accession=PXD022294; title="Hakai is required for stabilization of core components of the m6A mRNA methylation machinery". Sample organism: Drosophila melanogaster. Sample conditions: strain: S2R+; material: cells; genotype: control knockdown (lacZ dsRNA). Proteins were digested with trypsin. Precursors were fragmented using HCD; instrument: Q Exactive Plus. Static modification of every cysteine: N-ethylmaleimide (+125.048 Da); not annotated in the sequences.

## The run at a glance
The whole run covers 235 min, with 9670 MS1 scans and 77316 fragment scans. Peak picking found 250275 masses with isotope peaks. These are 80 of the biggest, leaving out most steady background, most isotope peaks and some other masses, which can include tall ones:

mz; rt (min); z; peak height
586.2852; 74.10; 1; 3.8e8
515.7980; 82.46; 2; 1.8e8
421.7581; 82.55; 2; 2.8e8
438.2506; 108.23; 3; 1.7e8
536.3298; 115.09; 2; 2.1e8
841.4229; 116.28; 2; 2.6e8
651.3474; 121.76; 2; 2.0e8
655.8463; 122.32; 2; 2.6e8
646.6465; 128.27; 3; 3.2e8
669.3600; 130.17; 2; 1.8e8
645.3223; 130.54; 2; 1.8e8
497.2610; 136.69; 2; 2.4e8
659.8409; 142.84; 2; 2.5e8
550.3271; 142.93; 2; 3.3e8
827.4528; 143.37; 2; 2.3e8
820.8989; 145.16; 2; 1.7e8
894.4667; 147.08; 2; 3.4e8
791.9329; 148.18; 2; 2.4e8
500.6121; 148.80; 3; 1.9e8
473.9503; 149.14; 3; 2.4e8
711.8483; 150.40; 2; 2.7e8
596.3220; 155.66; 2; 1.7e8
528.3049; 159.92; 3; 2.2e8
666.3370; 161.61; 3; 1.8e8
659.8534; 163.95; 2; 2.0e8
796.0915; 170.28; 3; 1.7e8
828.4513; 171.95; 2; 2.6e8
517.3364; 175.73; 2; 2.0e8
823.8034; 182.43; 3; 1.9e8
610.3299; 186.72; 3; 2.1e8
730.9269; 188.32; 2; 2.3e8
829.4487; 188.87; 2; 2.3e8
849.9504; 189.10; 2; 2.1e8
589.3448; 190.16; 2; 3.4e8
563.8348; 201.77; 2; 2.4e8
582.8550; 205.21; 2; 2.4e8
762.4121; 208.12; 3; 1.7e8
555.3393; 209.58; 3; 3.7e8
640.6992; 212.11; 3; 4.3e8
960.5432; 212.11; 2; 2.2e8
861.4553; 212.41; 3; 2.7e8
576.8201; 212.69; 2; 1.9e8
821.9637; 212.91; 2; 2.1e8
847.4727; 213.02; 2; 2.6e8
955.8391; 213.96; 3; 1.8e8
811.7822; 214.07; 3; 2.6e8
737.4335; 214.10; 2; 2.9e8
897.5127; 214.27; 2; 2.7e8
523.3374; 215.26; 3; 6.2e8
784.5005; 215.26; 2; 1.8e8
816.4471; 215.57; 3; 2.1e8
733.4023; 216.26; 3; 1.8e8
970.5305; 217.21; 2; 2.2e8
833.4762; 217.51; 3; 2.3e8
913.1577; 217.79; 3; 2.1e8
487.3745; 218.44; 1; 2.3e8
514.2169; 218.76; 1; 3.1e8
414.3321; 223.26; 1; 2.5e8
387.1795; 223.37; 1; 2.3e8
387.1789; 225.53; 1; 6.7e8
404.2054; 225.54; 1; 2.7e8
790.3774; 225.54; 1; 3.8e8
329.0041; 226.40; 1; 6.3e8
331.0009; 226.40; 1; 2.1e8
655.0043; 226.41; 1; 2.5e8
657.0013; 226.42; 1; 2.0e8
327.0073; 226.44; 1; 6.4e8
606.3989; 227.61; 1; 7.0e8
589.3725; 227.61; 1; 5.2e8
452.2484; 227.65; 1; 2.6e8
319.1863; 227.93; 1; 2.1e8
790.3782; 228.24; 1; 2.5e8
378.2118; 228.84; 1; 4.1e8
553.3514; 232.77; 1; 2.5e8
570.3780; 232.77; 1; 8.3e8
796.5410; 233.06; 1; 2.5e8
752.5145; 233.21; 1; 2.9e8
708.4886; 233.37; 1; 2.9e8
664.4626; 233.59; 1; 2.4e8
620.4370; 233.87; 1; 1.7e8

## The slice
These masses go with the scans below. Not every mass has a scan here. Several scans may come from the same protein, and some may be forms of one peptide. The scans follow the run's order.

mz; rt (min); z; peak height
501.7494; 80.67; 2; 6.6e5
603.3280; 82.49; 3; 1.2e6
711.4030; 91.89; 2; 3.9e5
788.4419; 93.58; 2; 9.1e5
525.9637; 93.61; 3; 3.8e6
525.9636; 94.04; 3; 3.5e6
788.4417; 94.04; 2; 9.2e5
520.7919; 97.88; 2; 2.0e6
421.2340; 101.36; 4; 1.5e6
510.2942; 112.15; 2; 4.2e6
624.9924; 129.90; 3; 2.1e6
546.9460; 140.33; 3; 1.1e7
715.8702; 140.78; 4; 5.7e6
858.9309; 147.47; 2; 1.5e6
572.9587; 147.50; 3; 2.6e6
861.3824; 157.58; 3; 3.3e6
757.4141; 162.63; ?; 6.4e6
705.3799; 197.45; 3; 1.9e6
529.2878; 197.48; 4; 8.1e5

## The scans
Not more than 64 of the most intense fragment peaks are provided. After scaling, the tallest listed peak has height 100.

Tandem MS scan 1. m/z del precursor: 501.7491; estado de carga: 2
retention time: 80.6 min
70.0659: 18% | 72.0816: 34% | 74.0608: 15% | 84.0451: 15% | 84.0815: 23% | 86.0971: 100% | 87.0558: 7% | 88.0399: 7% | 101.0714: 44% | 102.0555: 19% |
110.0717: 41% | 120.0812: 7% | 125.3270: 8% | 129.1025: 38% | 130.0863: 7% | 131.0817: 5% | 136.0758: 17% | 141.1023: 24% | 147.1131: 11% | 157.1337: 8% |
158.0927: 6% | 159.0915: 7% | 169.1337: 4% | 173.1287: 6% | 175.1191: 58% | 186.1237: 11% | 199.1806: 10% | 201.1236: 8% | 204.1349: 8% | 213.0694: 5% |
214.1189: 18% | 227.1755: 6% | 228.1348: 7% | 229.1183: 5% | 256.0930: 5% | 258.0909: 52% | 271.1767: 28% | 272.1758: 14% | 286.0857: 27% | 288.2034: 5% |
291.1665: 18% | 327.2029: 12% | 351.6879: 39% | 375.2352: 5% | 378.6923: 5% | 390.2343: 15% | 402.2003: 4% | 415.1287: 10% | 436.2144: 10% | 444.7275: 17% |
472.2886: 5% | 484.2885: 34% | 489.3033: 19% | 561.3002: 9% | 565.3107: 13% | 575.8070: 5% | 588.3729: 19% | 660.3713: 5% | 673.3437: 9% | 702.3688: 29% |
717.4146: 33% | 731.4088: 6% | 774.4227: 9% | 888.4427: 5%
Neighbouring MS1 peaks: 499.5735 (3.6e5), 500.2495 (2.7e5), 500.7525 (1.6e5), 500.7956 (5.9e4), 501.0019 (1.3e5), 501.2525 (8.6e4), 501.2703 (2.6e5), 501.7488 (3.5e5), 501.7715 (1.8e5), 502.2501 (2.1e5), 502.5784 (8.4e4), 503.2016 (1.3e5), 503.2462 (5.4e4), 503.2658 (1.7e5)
Shortlist:
- GCEVVVSGK (99%)
Source protein: Small ribosomal subunit protein uS3 (RpS3, Q06559)
Fragment matches: {"147.1131": "y1", "204.1349": "y2", "291.1665": "y3", "390.2343": "y4", "489.3033": "y5", "588.3729": "y6", "717.4146": "y7", "286.0857": "b2", "415.1287": "b3", "129.1025": "y1-H2O", "130.0863": "y1-NH3", "186.1237": "y2-H2O", "258.0909": "a2", "72.0816": "Imm-V", "84.0451": "Imm-E-H2O", "84.0815": "Imm-K-NH3", "102.0555": "Imm-E"}

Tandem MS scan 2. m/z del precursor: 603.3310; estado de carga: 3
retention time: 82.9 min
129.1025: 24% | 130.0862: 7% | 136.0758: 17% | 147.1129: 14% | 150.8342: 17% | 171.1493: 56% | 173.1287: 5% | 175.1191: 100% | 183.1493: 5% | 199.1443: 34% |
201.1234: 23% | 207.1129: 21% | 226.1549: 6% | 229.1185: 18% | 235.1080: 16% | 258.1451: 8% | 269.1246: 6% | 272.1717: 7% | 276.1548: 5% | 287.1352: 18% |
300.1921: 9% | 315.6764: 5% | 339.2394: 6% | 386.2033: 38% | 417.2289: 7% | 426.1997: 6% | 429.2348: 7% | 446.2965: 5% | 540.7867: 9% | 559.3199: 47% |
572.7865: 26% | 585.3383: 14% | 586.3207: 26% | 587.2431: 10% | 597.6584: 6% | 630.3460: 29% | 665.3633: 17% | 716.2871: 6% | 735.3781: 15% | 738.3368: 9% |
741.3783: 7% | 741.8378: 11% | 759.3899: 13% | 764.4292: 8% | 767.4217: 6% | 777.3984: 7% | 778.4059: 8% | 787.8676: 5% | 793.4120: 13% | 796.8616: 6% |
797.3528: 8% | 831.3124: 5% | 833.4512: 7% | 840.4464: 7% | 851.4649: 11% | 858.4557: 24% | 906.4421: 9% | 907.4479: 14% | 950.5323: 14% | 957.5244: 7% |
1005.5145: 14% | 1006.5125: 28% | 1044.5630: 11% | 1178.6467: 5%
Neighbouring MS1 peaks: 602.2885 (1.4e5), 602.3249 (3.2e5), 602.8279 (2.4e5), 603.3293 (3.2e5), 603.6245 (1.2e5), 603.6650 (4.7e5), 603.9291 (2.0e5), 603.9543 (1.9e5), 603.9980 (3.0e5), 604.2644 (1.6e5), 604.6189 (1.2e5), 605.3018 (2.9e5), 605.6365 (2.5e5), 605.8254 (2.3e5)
Shortlist:
- KPLPDNVSVVEPKEEK (99%)
Source protein: Small ribosomal subunit protein uS3 (RpS3, Q06559)
Fragment matches: {"147.1129": "y1", "276.1548": "y2", "630.3460": "y5", "315.6764": "y5++", "759.3899": "y6", "858.4557": "y7", "957.5244": "y8", "1044.5630": "y9", "735.3781": "y13++", "840.4464": "y15++", "226.1549": "b2", "339.2394": "b3", "665.3633": "b6", "764.4292": "b7", "851.4649": "b8", "950.5323": "b9", "1178.6467": "b11", "129.1025": "y1-H2O", "130.0862": "y1-NH3", "258.1451": "y2-H2O", "741.3783": "y6-H2O", "833.4512": "b8-H2O", "417.2289": "b8-H2O++", "597.6584": "parent-NH3+++", "426.1997": "int(PDNV)"}

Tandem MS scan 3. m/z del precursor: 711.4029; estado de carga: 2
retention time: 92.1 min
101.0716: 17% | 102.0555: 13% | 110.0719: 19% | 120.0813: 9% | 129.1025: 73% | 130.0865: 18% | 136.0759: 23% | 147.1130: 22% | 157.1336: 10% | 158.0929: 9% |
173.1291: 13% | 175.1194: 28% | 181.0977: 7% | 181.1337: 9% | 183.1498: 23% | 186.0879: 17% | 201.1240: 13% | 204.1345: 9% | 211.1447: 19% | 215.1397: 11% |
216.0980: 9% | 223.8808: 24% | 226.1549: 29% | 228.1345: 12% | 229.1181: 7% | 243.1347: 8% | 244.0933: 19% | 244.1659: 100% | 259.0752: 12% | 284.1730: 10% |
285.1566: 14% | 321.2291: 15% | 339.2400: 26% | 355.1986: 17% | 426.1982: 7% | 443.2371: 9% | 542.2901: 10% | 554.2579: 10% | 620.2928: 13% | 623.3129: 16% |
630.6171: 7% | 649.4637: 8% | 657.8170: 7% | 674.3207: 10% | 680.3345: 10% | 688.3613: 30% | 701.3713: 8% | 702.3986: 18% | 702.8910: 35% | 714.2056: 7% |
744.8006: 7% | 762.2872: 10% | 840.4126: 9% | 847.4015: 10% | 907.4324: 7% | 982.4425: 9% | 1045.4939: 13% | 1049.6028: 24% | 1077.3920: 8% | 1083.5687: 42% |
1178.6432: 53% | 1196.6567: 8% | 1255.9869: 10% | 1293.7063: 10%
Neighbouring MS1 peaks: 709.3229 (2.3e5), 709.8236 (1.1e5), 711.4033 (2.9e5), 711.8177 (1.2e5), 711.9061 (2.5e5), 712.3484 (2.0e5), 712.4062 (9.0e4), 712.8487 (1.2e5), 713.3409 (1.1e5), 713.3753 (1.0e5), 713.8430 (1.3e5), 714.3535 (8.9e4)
Against scan 2, the neutral mass is about 386.18 Da lighter. The peaks in common include scan 2's b2, b3, b11 and y1. Shifted by that mass, divided by the ion's charge: scan 2's y5 to 244.1659 (y2 here), y13++ to 542.2901 (y10++ here).
Shortlist:
- KPLPDNVSVVEPK (99%)
Source protein: Small ribosomal subunit protein uS3 (RpS3, Q06559)
Fragment matches: {"147.1130": "y1", "244.1659": "y2", "1083.5687": "y10", "542.2901": "y10++", "1196.6567": "y11", "1293.7063": "y12", "226.1549": "b2", "339.2400": "b3", "1049.6028": "b10", "1178.6432": "b11", "129.1025": "y1-H2O", "130.0865": "y1-NH3", "355.1986": "y3-H2O", "321.2291": "b3-H2O", "702.3986": "parent-H2O++", "702.8910": "parent-NH3++", "426.1982": "int(PDNV)", "102.0555": "Imm-E"}

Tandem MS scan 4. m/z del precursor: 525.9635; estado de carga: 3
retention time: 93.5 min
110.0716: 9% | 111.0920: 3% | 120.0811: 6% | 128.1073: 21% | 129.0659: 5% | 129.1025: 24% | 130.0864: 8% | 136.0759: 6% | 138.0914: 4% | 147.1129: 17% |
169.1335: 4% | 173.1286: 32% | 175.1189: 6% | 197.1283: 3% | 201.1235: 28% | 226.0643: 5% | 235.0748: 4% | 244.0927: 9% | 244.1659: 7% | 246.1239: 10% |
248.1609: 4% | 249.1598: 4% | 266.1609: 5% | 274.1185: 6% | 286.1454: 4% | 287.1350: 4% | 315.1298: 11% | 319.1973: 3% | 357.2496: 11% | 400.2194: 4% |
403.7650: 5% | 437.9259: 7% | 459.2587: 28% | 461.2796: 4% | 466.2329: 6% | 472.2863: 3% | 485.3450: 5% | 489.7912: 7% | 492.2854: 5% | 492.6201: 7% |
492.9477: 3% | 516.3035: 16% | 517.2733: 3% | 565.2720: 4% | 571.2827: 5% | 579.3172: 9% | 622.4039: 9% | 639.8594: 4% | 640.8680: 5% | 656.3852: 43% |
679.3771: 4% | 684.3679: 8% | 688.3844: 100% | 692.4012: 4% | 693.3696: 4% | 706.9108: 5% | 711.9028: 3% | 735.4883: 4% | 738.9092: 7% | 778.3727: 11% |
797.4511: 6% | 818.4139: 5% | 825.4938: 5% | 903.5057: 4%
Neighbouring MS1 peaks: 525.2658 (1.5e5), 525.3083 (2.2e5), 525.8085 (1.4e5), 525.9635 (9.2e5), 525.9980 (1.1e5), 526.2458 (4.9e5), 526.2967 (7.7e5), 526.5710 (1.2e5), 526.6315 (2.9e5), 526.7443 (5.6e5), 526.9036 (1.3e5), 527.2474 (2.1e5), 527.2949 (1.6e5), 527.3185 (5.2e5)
Shortlist:
- VTPSRTEIIIM(ox)ATK (99%)
Source protein: Small ribosomal subunit protein uS3 (RpS3, Q06559)
Fragment matches: {"147.1129": "y1", "248.1609": "y2", "319.1973": "y3", "466.2329": "y4", "579.3172": "y5", "692.4012": "y6", "639.8594": "y11++", "688.3844": "y12++", "738.9092": "y13++", "201.1235": "b2", "129.1025": "y1-H2O", "130.0864": "y1-NH3", "459.2587": "y8-NH3++", "656.3852": "y12-CH4SO++", "679.3771": "y12-H2O++", "706.9108": "y13-CH4SO++", "173.1286": "a2", "571.2827": "int(PSRTE)", "684.3679": "int(PSRTEI)"}

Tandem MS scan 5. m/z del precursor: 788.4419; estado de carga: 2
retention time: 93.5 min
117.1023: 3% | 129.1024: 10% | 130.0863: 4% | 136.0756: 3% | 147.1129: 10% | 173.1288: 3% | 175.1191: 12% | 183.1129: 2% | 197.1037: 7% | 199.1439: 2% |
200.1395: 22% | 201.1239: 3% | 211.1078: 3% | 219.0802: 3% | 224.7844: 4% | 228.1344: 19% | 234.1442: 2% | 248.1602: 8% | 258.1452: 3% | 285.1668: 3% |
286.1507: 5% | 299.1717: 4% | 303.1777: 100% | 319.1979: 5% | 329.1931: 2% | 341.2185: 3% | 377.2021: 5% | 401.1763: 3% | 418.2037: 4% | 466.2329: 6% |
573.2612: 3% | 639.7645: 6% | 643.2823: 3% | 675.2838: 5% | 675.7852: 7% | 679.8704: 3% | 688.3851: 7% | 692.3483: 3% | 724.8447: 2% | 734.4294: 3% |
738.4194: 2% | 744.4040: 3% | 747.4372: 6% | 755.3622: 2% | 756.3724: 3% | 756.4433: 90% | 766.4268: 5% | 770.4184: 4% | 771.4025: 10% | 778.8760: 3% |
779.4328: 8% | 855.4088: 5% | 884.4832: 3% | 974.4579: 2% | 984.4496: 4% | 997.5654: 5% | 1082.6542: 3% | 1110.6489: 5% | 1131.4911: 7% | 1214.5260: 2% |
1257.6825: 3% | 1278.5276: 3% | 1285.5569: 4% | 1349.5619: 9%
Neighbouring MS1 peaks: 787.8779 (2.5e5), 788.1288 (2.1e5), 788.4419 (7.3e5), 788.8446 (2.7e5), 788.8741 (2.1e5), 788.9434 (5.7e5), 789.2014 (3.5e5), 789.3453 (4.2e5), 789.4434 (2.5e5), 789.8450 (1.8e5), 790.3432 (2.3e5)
Same neutral mass as scan 4, in a different charge state and at about the same time. The peaks in common include scan 4's b2, y1, y2, y3, y4 and y12++.
Shortlist:
- VTPSRTEIIIM(ox)ATK (99%)
Source protein: Small ribosomal subunit protein uS3 (RpS3, Q06559)
Fragment matches: {"147.1129": "y1", "248.1602": "y2", "319.1979": "y3", "466.2329": "y4", "688.3851": "y12++", "201.1239": "b2", "771.4025": "b7", "884.4832": "b8", "997.5654": "b9", "1110.6489": "b10", "1257.6825": "b11", "129.1024": "y1-H2O", "130.0863": "y1-NH3", "679.8704": "y12-NH3++", "183.1129": "b2-H2O", "377.2021": "b7-H2O++", "173.1288": "a2", "1082.6542": "a10", "756.4433": "parent-CH4SO++", "779.4328": "parent-H2O++"}
Probably co-isolated: NIAM(ox)M(ox)EYSEVTEK (2+), giving b2 228.1344, b3 299.1717, y6 692.3483, y7 855.4088, y8 984.4496, y9 1131.4911, y10 1278.5276, y11 1349.5619

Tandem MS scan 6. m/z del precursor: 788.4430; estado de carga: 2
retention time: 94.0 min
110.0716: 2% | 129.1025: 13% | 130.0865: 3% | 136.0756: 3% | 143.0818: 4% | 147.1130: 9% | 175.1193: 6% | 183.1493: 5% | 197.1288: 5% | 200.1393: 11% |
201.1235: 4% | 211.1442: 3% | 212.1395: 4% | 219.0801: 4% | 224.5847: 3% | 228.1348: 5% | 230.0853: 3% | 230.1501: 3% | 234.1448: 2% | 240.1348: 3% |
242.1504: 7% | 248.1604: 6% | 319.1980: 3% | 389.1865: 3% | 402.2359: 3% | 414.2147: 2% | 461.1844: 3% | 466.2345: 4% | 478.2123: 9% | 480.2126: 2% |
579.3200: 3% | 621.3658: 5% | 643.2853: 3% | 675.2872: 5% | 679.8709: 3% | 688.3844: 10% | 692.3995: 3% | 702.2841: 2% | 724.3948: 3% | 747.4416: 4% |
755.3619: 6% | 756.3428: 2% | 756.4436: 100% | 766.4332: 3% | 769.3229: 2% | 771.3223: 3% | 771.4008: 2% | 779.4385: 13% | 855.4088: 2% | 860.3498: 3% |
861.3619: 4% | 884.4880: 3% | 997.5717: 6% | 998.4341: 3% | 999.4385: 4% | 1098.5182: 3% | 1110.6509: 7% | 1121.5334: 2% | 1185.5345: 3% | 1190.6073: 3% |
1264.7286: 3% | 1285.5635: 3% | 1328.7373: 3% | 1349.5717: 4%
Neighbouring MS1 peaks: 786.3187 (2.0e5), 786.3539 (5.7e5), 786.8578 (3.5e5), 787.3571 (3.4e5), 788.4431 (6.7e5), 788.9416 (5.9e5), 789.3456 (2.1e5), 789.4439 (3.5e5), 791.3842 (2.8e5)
The same precursor as scan 5 and at about the same time. The peaks in common include scan 5's b8, b9, b10, y1, y2, y3, y4 and y12++.
Shortlist:
- VTPSRTEIIIM(ox)ATK (99%)
Source protein: Small ribosomal subunit protein uS3 (RpS3, Q06559)
Fragment matches: {"147.1130": "y1", "248.1604": "y2", "319.1980": "y3", "466.2345": "y4", "579.3200": "y5", "692.3995": "y6", "688.3844": "y12++", "201.1235": "b2", "771.4008": "b7", "884.4880": "b8", "997.5717": "b9", "1110.6509": "b10", "1328.7373": "b12", "129.1025": "y1-H2O", "130.0865": "y1-NH3", "230.1501": "y2-H2O", "402.2359": "y4-CH4SO", "679.8709": "y12-NH3++", "1264.7286": "b12-CH4SO", "756.4436": "parent-CH4SO++", "779.4385": "parent-H2O++"}

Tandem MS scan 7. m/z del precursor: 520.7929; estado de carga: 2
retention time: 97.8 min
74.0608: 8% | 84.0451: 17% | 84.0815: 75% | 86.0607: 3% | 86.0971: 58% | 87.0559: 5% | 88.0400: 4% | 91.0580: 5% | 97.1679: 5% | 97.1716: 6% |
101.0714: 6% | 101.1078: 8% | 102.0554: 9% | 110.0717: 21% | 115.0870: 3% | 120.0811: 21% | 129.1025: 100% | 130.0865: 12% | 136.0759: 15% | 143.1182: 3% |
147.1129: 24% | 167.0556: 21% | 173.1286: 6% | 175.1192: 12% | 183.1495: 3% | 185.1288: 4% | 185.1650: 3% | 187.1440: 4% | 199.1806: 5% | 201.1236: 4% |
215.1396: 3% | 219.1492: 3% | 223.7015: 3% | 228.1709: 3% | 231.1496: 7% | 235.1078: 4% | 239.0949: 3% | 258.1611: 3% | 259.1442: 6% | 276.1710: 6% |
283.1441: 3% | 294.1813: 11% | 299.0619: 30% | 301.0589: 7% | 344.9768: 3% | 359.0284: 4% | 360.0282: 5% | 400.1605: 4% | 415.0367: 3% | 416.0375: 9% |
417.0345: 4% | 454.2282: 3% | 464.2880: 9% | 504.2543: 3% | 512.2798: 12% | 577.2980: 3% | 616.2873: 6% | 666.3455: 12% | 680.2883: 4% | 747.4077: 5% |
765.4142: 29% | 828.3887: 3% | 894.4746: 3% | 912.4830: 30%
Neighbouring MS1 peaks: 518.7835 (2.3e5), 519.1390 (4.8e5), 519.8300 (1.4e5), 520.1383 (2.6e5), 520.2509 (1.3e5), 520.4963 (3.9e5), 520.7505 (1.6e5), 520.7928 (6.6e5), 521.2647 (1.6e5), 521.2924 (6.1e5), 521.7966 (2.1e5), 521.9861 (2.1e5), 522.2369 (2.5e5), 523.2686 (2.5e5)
Shortlist:
- KFVSDGIFK (99%)
Source protein: Small ribosomal subunit protein uS3 (RpS3, Q06559)
Fragment matches: {"147.1129": "y1", "294.1813": "y2", "464.2880": "y4", "666.3455": "y6", "765.4142": "y7", "912.4830": "y8", "276.1710": "b2", "577.2980": "b5", "747.4077": "b7", "894.4746": "b8", "129.1025": "y1-H2O", "130.0865": "y1-NH3", "258.1611": "b2-H2O", "259.1442": "b2-NH3", "101.1078": "a1", "512.2798": "parent-NH3++", "84.0815": "Imm-K-NH3", "86.0971": "Imm-L/I", "88.0400": "Imm-D", "120.0811": "Imm-F"}

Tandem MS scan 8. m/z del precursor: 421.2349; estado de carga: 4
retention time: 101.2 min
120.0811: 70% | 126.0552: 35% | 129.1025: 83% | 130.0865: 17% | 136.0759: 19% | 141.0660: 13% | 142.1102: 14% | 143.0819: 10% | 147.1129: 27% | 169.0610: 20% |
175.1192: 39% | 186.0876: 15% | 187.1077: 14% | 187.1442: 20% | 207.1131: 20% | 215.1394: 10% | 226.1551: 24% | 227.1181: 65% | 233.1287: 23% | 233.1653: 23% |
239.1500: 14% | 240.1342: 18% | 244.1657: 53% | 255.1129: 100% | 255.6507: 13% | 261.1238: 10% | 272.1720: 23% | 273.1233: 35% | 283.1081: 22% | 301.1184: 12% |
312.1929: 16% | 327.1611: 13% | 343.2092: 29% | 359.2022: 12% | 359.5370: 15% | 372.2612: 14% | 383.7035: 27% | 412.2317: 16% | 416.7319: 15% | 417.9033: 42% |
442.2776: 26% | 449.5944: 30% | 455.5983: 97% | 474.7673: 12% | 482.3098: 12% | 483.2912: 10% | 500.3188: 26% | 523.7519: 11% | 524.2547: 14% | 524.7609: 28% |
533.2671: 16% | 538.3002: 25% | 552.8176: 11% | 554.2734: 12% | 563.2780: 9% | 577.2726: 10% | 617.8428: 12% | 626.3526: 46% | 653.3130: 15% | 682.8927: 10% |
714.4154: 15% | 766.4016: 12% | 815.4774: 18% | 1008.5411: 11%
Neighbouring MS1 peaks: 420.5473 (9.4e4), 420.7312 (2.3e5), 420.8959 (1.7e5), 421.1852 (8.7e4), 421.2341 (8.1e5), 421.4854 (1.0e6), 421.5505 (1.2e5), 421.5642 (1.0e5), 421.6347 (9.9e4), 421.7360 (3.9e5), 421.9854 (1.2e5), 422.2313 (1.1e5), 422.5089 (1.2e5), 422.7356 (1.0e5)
Shortlist: unassigned

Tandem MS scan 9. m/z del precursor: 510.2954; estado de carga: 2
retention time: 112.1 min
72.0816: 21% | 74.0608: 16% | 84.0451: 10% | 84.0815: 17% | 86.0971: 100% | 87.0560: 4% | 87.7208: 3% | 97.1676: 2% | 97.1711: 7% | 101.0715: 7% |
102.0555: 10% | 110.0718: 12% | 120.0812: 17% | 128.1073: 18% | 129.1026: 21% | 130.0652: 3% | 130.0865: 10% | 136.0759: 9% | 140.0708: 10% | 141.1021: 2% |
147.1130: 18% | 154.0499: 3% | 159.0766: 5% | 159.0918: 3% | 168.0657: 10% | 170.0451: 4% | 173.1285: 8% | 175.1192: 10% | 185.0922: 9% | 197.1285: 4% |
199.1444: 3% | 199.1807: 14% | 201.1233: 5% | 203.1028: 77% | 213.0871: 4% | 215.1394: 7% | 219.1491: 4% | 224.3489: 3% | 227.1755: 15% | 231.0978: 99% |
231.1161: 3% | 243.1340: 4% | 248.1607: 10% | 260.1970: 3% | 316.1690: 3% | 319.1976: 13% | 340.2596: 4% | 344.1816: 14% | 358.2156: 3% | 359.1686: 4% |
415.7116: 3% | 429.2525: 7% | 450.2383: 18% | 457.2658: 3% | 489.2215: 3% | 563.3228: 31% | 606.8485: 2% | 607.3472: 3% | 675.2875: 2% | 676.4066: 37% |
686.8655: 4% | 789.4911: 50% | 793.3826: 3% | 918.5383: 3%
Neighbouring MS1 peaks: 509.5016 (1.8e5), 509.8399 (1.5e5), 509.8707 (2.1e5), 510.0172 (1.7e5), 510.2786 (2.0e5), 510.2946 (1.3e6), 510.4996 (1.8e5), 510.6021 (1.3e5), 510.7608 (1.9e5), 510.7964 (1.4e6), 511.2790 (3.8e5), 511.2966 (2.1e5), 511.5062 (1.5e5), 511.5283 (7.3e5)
Against scan 4, this peptide measures about 556.29 Da lighter. The peaks in common include scan 4's y1, y2 and y3.
Shortlist:
- TEIIIMATK (99%)
Source protein: Small ribosomal subunit protein uS3 (RpS3, Q06559)
Fragment matches: {"147.1130": "y1", "248.1607": "y2", "319.1976": "y3", "450.2383": "y4", "563.3228": "y5", "676.4066": "y6", "789.4911": "y7", "918.5383": "y8", "231.0978": "b2", "344.1816": "b3", "457.2658": "b4", "129.1026": "y1-H2O", "130.0865": "y1-NH3", "213.0871": "b2-H2O", "74.0608": "a1", "203.1028": "a2", "199.1807": "int(II-CO)", "215.1394": "int(EI-CO)", "227.1755": "int(II)", "243.1340": "int(EI)", "316.1690": "int(IMA)", "340.2596": "int(III)", "358.2156": "int(IIM)", "429.2525": "int(IIMA)", "84.0451": "Imm-E-H2O", "84.0815": "Imm-K-NH3", "86.0971": "Imm-L/I", "102.0555": "Imm-E"}

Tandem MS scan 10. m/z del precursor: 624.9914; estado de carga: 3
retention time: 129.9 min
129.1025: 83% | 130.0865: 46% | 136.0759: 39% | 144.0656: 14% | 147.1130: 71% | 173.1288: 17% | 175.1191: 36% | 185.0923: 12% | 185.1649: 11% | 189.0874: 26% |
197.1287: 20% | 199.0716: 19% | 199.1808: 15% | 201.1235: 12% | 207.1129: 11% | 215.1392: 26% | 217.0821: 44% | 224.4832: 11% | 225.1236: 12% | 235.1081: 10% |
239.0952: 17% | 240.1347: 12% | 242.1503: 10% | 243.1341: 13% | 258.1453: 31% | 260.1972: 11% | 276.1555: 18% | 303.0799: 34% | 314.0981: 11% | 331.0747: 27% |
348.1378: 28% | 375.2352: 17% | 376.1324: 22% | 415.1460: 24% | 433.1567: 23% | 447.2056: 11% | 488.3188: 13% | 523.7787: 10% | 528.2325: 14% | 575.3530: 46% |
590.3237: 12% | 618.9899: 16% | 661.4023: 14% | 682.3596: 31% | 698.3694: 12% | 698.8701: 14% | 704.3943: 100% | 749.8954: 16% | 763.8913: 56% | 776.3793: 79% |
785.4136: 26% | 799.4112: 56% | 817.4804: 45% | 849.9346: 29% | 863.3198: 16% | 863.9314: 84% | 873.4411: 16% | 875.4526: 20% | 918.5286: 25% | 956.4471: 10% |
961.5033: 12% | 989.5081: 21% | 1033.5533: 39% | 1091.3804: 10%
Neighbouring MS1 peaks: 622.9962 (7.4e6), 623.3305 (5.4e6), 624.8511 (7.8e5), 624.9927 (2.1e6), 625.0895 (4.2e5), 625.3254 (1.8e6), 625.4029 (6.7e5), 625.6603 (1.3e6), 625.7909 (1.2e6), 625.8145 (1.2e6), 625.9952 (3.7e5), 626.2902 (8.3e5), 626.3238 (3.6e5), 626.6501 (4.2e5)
Shortlist:
- RFNFETGRIELYAEK (90%)
Source protein: Small ribosomal subunit protein uS3 (RpS3, Q06559)
Fragment matches: {"147.1130": "y1", "276.1555": "y2", "590.3237": "y10++", "682.3596": "b11++", "763.8913": "b12++", "799.4112": "b13++", "863.9314": "b14++", "129.1025": "y1-H2O", "130.0865": "y1-NH3", "258.1453": "y2-H2O", "849.9346": "y14-H2O++", "618.9899": "parent-H2O+++", "136.0759": "Imm-Y"}

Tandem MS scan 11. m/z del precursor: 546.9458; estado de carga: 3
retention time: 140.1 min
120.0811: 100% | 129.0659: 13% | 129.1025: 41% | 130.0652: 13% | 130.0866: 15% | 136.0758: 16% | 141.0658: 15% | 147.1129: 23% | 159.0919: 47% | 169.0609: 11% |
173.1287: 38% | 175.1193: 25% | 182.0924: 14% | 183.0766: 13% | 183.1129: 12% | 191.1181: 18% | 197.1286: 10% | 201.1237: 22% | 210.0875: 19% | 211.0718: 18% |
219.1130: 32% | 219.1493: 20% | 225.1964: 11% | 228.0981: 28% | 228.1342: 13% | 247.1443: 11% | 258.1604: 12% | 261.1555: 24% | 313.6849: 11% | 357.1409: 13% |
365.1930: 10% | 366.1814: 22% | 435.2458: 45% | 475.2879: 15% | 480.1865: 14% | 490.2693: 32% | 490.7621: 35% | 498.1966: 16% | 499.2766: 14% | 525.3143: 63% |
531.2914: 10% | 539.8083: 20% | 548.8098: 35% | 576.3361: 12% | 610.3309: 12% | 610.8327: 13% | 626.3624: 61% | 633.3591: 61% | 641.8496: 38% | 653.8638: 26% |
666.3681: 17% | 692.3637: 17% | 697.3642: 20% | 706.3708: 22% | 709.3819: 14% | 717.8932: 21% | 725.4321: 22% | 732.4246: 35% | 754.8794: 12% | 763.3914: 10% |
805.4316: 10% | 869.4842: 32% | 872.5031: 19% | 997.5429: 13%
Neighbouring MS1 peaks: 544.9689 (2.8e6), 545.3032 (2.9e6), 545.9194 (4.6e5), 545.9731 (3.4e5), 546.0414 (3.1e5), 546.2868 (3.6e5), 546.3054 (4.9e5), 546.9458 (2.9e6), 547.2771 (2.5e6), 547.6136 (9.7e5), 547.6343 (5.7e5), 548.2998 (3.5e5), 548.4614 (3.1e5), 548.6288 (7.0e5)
Shortlist: not identified

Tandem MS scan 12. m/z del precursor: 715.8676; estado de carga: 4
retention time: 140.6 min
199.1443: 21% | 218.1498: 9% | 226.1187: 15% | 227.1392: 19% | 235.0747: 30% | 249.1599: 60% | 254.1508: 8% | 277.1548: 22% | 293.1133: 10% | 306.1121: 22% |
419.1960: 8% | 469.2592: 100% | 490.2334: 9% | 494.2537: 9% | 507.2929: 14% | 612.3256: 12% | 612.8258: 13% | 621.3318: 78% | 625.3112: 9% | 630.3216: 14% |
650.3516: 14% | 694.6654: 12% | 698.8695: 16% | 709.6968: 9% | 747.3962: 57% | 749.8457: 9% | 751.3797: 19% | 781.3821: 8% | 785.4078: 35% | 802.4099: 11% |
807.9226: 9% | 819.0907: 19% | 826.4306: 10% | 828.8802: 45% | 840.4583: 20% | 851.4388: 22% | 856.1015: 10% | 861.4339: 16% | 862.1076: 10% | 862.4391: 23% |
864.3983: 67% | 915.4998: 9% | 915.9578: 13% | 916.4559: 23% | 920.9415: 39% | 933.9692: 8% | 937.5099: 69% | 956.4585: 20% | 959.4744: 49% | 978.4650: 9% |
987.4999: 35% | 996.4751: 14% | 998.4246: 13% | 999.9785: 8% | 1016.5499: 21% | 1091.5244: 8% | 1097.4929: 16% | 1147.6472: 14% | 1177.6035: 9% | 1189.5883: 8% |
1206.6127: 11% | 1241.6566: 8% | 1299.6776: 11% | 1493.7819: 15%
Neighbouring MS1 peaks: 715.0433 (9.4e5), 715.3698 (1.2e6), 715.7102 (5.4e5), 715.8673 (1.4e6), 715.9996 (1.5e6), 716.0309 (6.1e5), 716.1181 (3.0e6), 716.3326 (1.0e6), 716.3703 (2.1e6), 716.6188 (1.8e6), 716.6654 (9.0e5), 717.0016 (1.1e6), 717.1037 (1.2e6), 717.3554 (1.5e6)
Shortlist:
- IYETPETEYKIPPPSKPLDDLSEAK (90%)
Source protein: Small ribosomal subunit protein uS3 (RpS3, Q06559)
Fragment matches: {"218.1498": "y2", "987.4999": "y9", "494.2537": "y9++", "1299.6776": "y12", "698.8695": "y13++", "1493.7819": "y14", "747.3962": "y14++", "1177.6035": "y21++", "785.4078": "y21+++", "819.0907": "y22+++", "862.1076": "y23+++", "916.4559": "y24+++", "277.1548": "b2", "249.1599": "a2", "507.2929": "int(PPPSK)", "862.4391": "y23+++ isotope"}
Probably co-isolated: M(ox)SALAGTDASKVEEDFTMAR (3+), giving b2 235.0747, b3 306.1121, b4 419.1960, b5 490.2334, y5 625.3112, y8 998.4246, y9 1097.4929

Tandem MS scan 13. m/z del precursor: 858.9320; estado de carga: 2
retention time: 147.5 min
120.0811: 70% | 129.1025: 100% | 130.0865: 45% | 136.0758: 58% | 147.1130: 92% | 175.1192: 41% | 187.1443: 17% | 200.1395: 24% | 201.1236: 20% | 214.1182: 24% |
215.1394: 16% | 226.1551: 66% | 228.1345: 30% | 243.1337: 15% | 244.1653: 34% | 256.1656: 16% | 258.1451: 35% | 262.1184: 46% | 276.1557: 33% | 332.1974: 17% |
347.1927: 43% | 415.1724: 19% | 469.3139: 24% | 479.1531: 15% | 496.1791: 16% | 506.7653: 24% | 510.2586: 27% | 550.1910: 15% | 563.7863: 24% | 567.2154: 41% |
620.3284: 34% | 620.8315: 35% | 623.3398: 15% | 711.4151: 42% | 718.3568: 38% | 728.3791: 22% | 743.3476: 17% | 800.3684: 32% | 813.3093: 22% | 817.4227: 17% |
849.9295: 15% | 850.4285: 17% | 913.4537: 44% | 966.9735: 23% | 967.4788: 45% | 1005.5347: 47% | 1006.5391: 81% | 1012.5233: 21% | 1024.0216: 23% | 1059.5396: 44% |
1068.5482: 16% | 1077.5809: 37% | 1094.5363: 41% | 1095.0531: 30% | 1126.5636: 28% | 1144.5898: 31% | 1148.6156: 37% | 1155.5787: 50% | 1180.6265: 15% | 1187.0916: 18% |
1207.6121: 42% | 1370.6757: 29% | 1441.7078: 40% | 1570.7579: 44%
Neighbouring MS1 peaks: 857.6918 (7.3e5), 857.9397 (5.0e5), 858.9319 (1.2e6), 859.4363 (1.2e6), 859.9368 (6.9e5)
Shortlist:
- FNFETGRIELYAEK (90%)
Source protein: Small ribosomal subunit protein uS3 (RpS3, Q06559)
Fragment matches: {"147.1130": "y1", "276.1557": "y2", "347.1927": "y3", "510.2586": "y4", "623.3398": "y5", "728.3791": "y12++", "262.1184": "b2", "1094.5363": "b9", "1207.6121": "b10", "1370.6757": "b11", "1441.7078": "b12", "1570.7579": "b13", "129.1025": "y1-H2O", "130.0865": "y1-NH3", "258.1451": "y2-H2O", "849.9295": "parent-H2O++", "850.4285": "parent-NH3++", "120.0811": "Imm-F", "136.0758": "Imm-Y"}

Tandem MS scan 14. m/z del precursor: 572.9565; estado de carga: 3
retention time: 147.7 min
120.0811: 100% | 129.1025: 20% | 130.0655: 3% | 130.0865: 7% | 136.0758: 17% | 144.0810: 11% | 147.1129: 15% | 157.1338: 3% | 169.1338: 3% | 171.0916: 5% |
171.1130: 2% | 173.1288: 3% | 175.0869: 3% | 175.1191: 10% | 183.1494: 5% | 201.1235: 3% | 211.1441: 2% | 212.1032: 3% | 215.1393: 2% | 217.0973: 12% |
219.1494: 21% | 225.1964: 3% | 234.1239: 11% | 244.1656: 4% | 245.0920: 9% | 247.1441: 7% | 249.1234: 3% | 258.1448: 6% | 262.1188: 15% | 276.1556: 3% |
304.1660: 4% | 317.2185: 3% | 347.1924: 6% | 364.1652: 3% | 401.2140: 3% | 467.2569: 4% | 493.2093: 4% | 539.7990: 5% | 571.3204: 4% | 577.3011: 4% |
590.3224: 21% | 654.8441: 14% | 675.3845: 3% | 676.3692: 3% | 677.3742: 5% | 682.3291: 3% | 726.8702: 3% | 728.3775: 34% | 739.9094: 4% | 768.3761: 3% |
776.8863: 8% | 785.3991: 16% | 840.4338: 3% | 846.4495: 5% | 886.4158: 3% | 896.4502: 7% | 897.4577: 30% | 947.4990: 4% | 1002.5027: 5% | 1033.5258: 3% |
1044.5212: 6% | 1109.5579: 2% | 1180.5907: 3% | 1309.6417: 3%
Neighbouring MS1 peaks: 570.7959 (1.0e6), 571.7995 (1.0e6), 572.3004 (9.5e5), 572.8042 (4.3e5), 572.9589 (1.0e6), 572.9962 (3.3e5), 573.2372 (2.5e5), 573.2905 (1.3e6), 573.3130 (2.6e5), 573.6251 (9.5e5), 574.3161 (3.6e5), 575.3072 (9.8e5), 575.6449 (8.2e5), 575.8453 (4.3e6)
Same neutral mass as scan 13, at another charge and at about the same time. Recurring here: scan 13's b2, y1, y2, y3 and y12++.
Shortlist:
- FNFETGRIELYAEK (99%)
Source protein: Small ribosomal subunit protein uS3 (RpS3, Q06559)
Fragment matches: {"147.1129": "y1", "276.1556": "y2", "347.1924": "y3", "539.7990": "y9++", "590.3224": "y10++", "654.8441": "y11++", "728.3775": "y12++", "785.3991": "y13++", "262.1188": "b2", "129.1025": "y1-H2O", "130.0865": "y1-NH3", "258.1448": "y2-H2O", "245.0920": "b2-NH3", "234.1239": "a2", "120.0811": "Imm-F", "136.0758": "Imm-Y"}
Probably co-isolated: VFGYVMEGLK (2+), giving b2 247.1441, b3 304.1660, y3 317.2185, y5 577.3011, y6 676.3692, y8 896.4502

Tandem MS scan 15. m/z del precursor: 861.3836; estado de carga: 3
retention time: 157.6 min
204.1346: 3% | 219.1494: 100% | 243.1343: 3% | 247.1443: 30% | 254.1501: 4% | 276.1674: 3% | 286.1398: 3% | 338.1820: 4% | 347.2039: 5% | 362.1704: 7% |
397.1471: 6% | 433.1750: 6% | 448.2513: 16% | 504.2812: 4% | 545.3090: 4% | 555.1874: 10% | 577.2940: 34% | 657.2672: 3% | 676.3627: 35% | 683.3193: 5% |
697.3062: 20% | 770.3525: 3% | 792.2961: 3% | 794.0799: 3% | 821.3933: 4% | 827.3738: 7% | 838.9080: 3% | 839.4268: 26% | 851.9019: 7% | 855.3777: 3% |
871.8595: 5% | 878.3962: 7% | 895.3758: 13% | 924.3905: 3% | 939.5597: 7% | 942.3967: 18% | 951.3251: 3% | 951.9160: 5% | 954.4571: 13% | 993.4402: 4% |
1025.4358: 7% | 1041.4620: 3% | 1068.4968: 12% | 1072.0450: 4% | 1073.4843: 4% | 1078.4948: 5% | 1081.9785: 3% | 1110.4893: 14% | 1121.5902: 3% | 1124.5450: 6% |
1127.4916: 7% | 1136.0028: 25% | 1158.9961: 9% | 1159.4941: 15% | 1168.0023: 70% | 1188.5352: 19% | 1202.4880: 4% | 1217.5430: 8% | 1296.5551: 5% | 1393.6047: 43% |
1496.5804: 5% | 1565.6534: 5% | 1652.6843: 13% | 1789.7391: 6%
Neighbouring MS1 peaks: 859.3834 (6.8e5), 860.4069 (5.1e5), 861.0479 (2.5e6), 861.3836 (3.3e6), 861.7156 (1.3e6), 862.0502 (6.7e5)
Shortlist:
- FVDGLM(ox)IHSGDPCNDYVETATR at M+1 (99%)
Source protein: Small ribosomal subunit protein uS3 (RpS3, Q06559)
Fragment matches: {"276.1674": "y2", "347.2039": "y3", "448.2513": "y4", "577.2940": "y5", "676.3627": "y6", "839.4268": "y7", "954.4571": "y8", "1068.4968": "y9", "1296.5551": "y10", "1393.6047": "y11", "697.3062": "y11++", "1565.6534": "y13", "1652.6843": "y14", "1789.7391": "y15", "895.3758": "y15++", "951.9160": "y16++", "1025.4358": "y17++", "1081.9785": "y18++", "1110.4893": "y19++", "1168.0023": "y20++", "1217.5430": "y21++", "247.1443": "b2", "362.1704": "b3", "1188.5352": "b11", "871.8595": "b15++", "993.4402": "y17-CH4SO++", "1078.4948": "y19-CH4SO++", "1136.0028": "y20-CH4SO++", "1158.9961": "y20-H2O++", "1159.4941": "y20-NH3++", "219.1494": "a2", "855.3777": "parent-NH3+++", "286.1398": "int(DGL)", "338.1820": "int(IHS)", "397.1471": "int(HSGD)", "433.1750": "int(DGLM(ox))", "555.1874": "int(DPCN)"}

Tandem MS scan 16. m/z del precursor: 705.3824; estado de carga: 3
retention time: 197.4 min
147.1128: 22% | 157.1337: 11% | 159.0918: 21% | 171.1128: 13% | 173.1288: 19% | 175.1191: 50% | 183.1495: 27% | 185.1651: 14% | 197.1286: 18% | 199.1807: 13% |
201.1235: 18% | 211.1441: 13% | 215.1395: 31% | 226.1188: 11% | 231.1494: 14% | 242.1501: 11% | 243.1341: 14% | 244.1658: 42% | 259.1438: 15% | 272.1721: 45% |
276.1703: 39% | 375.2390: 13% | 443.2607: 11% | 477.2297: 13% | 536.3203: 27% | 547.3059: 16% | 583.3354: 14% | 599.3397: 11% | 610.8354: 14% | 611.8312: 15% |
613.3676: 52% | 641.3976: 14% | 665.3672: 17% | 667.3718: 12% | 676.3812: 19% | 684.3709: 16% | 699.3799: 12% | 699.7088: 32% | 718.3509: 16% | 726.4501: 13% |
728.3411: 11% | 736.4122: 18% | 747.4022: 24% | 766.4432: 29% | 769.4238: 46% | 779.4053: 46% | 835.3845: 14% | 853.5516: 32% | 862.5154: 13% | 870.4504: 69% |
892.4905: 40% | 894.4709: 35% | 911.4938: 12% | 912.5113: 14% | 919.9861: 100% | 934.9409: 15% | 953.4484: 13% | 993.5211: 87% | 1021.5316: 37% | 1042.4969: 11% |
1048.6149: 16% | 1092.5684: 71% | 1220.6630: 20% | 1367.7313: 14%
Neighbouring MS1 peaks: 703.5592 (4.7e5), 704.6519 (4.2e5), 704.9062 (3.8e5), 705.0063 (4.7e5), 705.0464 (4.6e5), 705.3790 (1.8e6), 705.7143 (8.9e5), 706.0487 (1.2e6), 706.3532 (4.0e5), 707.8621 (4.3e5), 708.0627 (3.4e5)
Compared with scan 7, this peptide measures about 1073.55 Da heavier. Shared peaks include that scan's b2, b7 and b8. Moved by the same mass: that scan's y1 to 1220.6630 (y10 here), y2 to 1367.7313 (y11 here).
Shortlist:
- KFVSDGIFKAELNEFLTR (99%)
Source protein: Small ribosomal subunit protein uS3 (RpS3, Q06559)
Fragment matches: {"175.1191": "y1", "536.3203": "y4", "665.3672": "y5", "779.4053": "y6", "892.4905": "y7", "1021.5316": "y8", "1092.5684": "y9", "1220.6630": "y10", "610.8354": "y10++", "1367.7313": "y11", "684.3709": "y11++", "769.4238": "y13++", "870.4504": "y15++", "993.5211": "y17++", "276.1703": "b2", "375.2390": "b3", "747.4022": "b7", "894.4709": "b8", "547.3059": "b10++", "611.8312": "b11++", "919.9861": "b16++", "259.1438": "b2-NH3", "699.3799": "parent-H2O+++", "699.7088": "parent-NH3+++", "171.1128": "int(GI)", "197.1286": "int(LT-H2O)", "215.1395": "int(LT)", "243.1341": "int(EL)"}

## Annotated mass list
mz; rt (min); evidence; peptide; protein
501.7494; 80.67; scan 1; GCEVVVSGK; RpS3
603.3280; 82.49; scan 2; KPLPDNVSVVEPKEEK; RpS3
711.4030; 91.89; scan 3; KPLPDNVSVVEPK; RpS3
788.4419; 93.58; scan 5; VTPSRTEIIIM(ox)ATK; RpS3
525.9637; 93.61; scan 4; VTPSRTEIIIM(ox)ATK; RpS3
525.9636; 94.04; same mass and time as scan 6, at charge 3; VTPSRTEIIIM(ox)ATK; RpS3
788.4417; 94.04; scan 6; VTPSRTEIIIM(ox)ATK; RpS3
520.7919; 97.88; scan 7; KFVSDGIFK; RpS3
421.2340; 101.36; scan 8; no label; -
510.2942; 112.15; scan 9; TEIIIMATK; RpS3
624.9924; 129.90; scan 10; RFNFETGRIELYAEK; RpS3
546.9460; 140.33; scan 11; no label; -
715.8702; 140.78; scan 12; IYETPETEYKIPPPSKPLDDLSEAK; RpS3
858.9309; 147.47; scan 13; FNFETGRIELYAEK; RpS3
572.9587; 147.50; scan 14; FNFETGRIELYAEK; RpS3
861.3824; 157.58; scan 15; FVDGLM(ox)IHSGDPCNDYVETATR at M+1; RpS3
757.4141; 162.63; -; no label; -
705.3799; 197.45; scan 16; KFVSDGIFKAELNEFLTR; RpS3
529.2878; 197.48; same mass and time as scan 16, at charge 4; KFVSDGIFKAELNEFLTR; RpS3

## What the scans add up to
- Scans 1, 2, 3, 4, 5, 6, 7, 9, 10, 12, 13, 14, 15 and 16: 11 peptides of Small ribosomal subunit protein uS3 (RpS3, Q06559). These scans cover residues 12-29, 43-56, 78-92, 135-143, 154-175 and 204-244 of its 246 residues.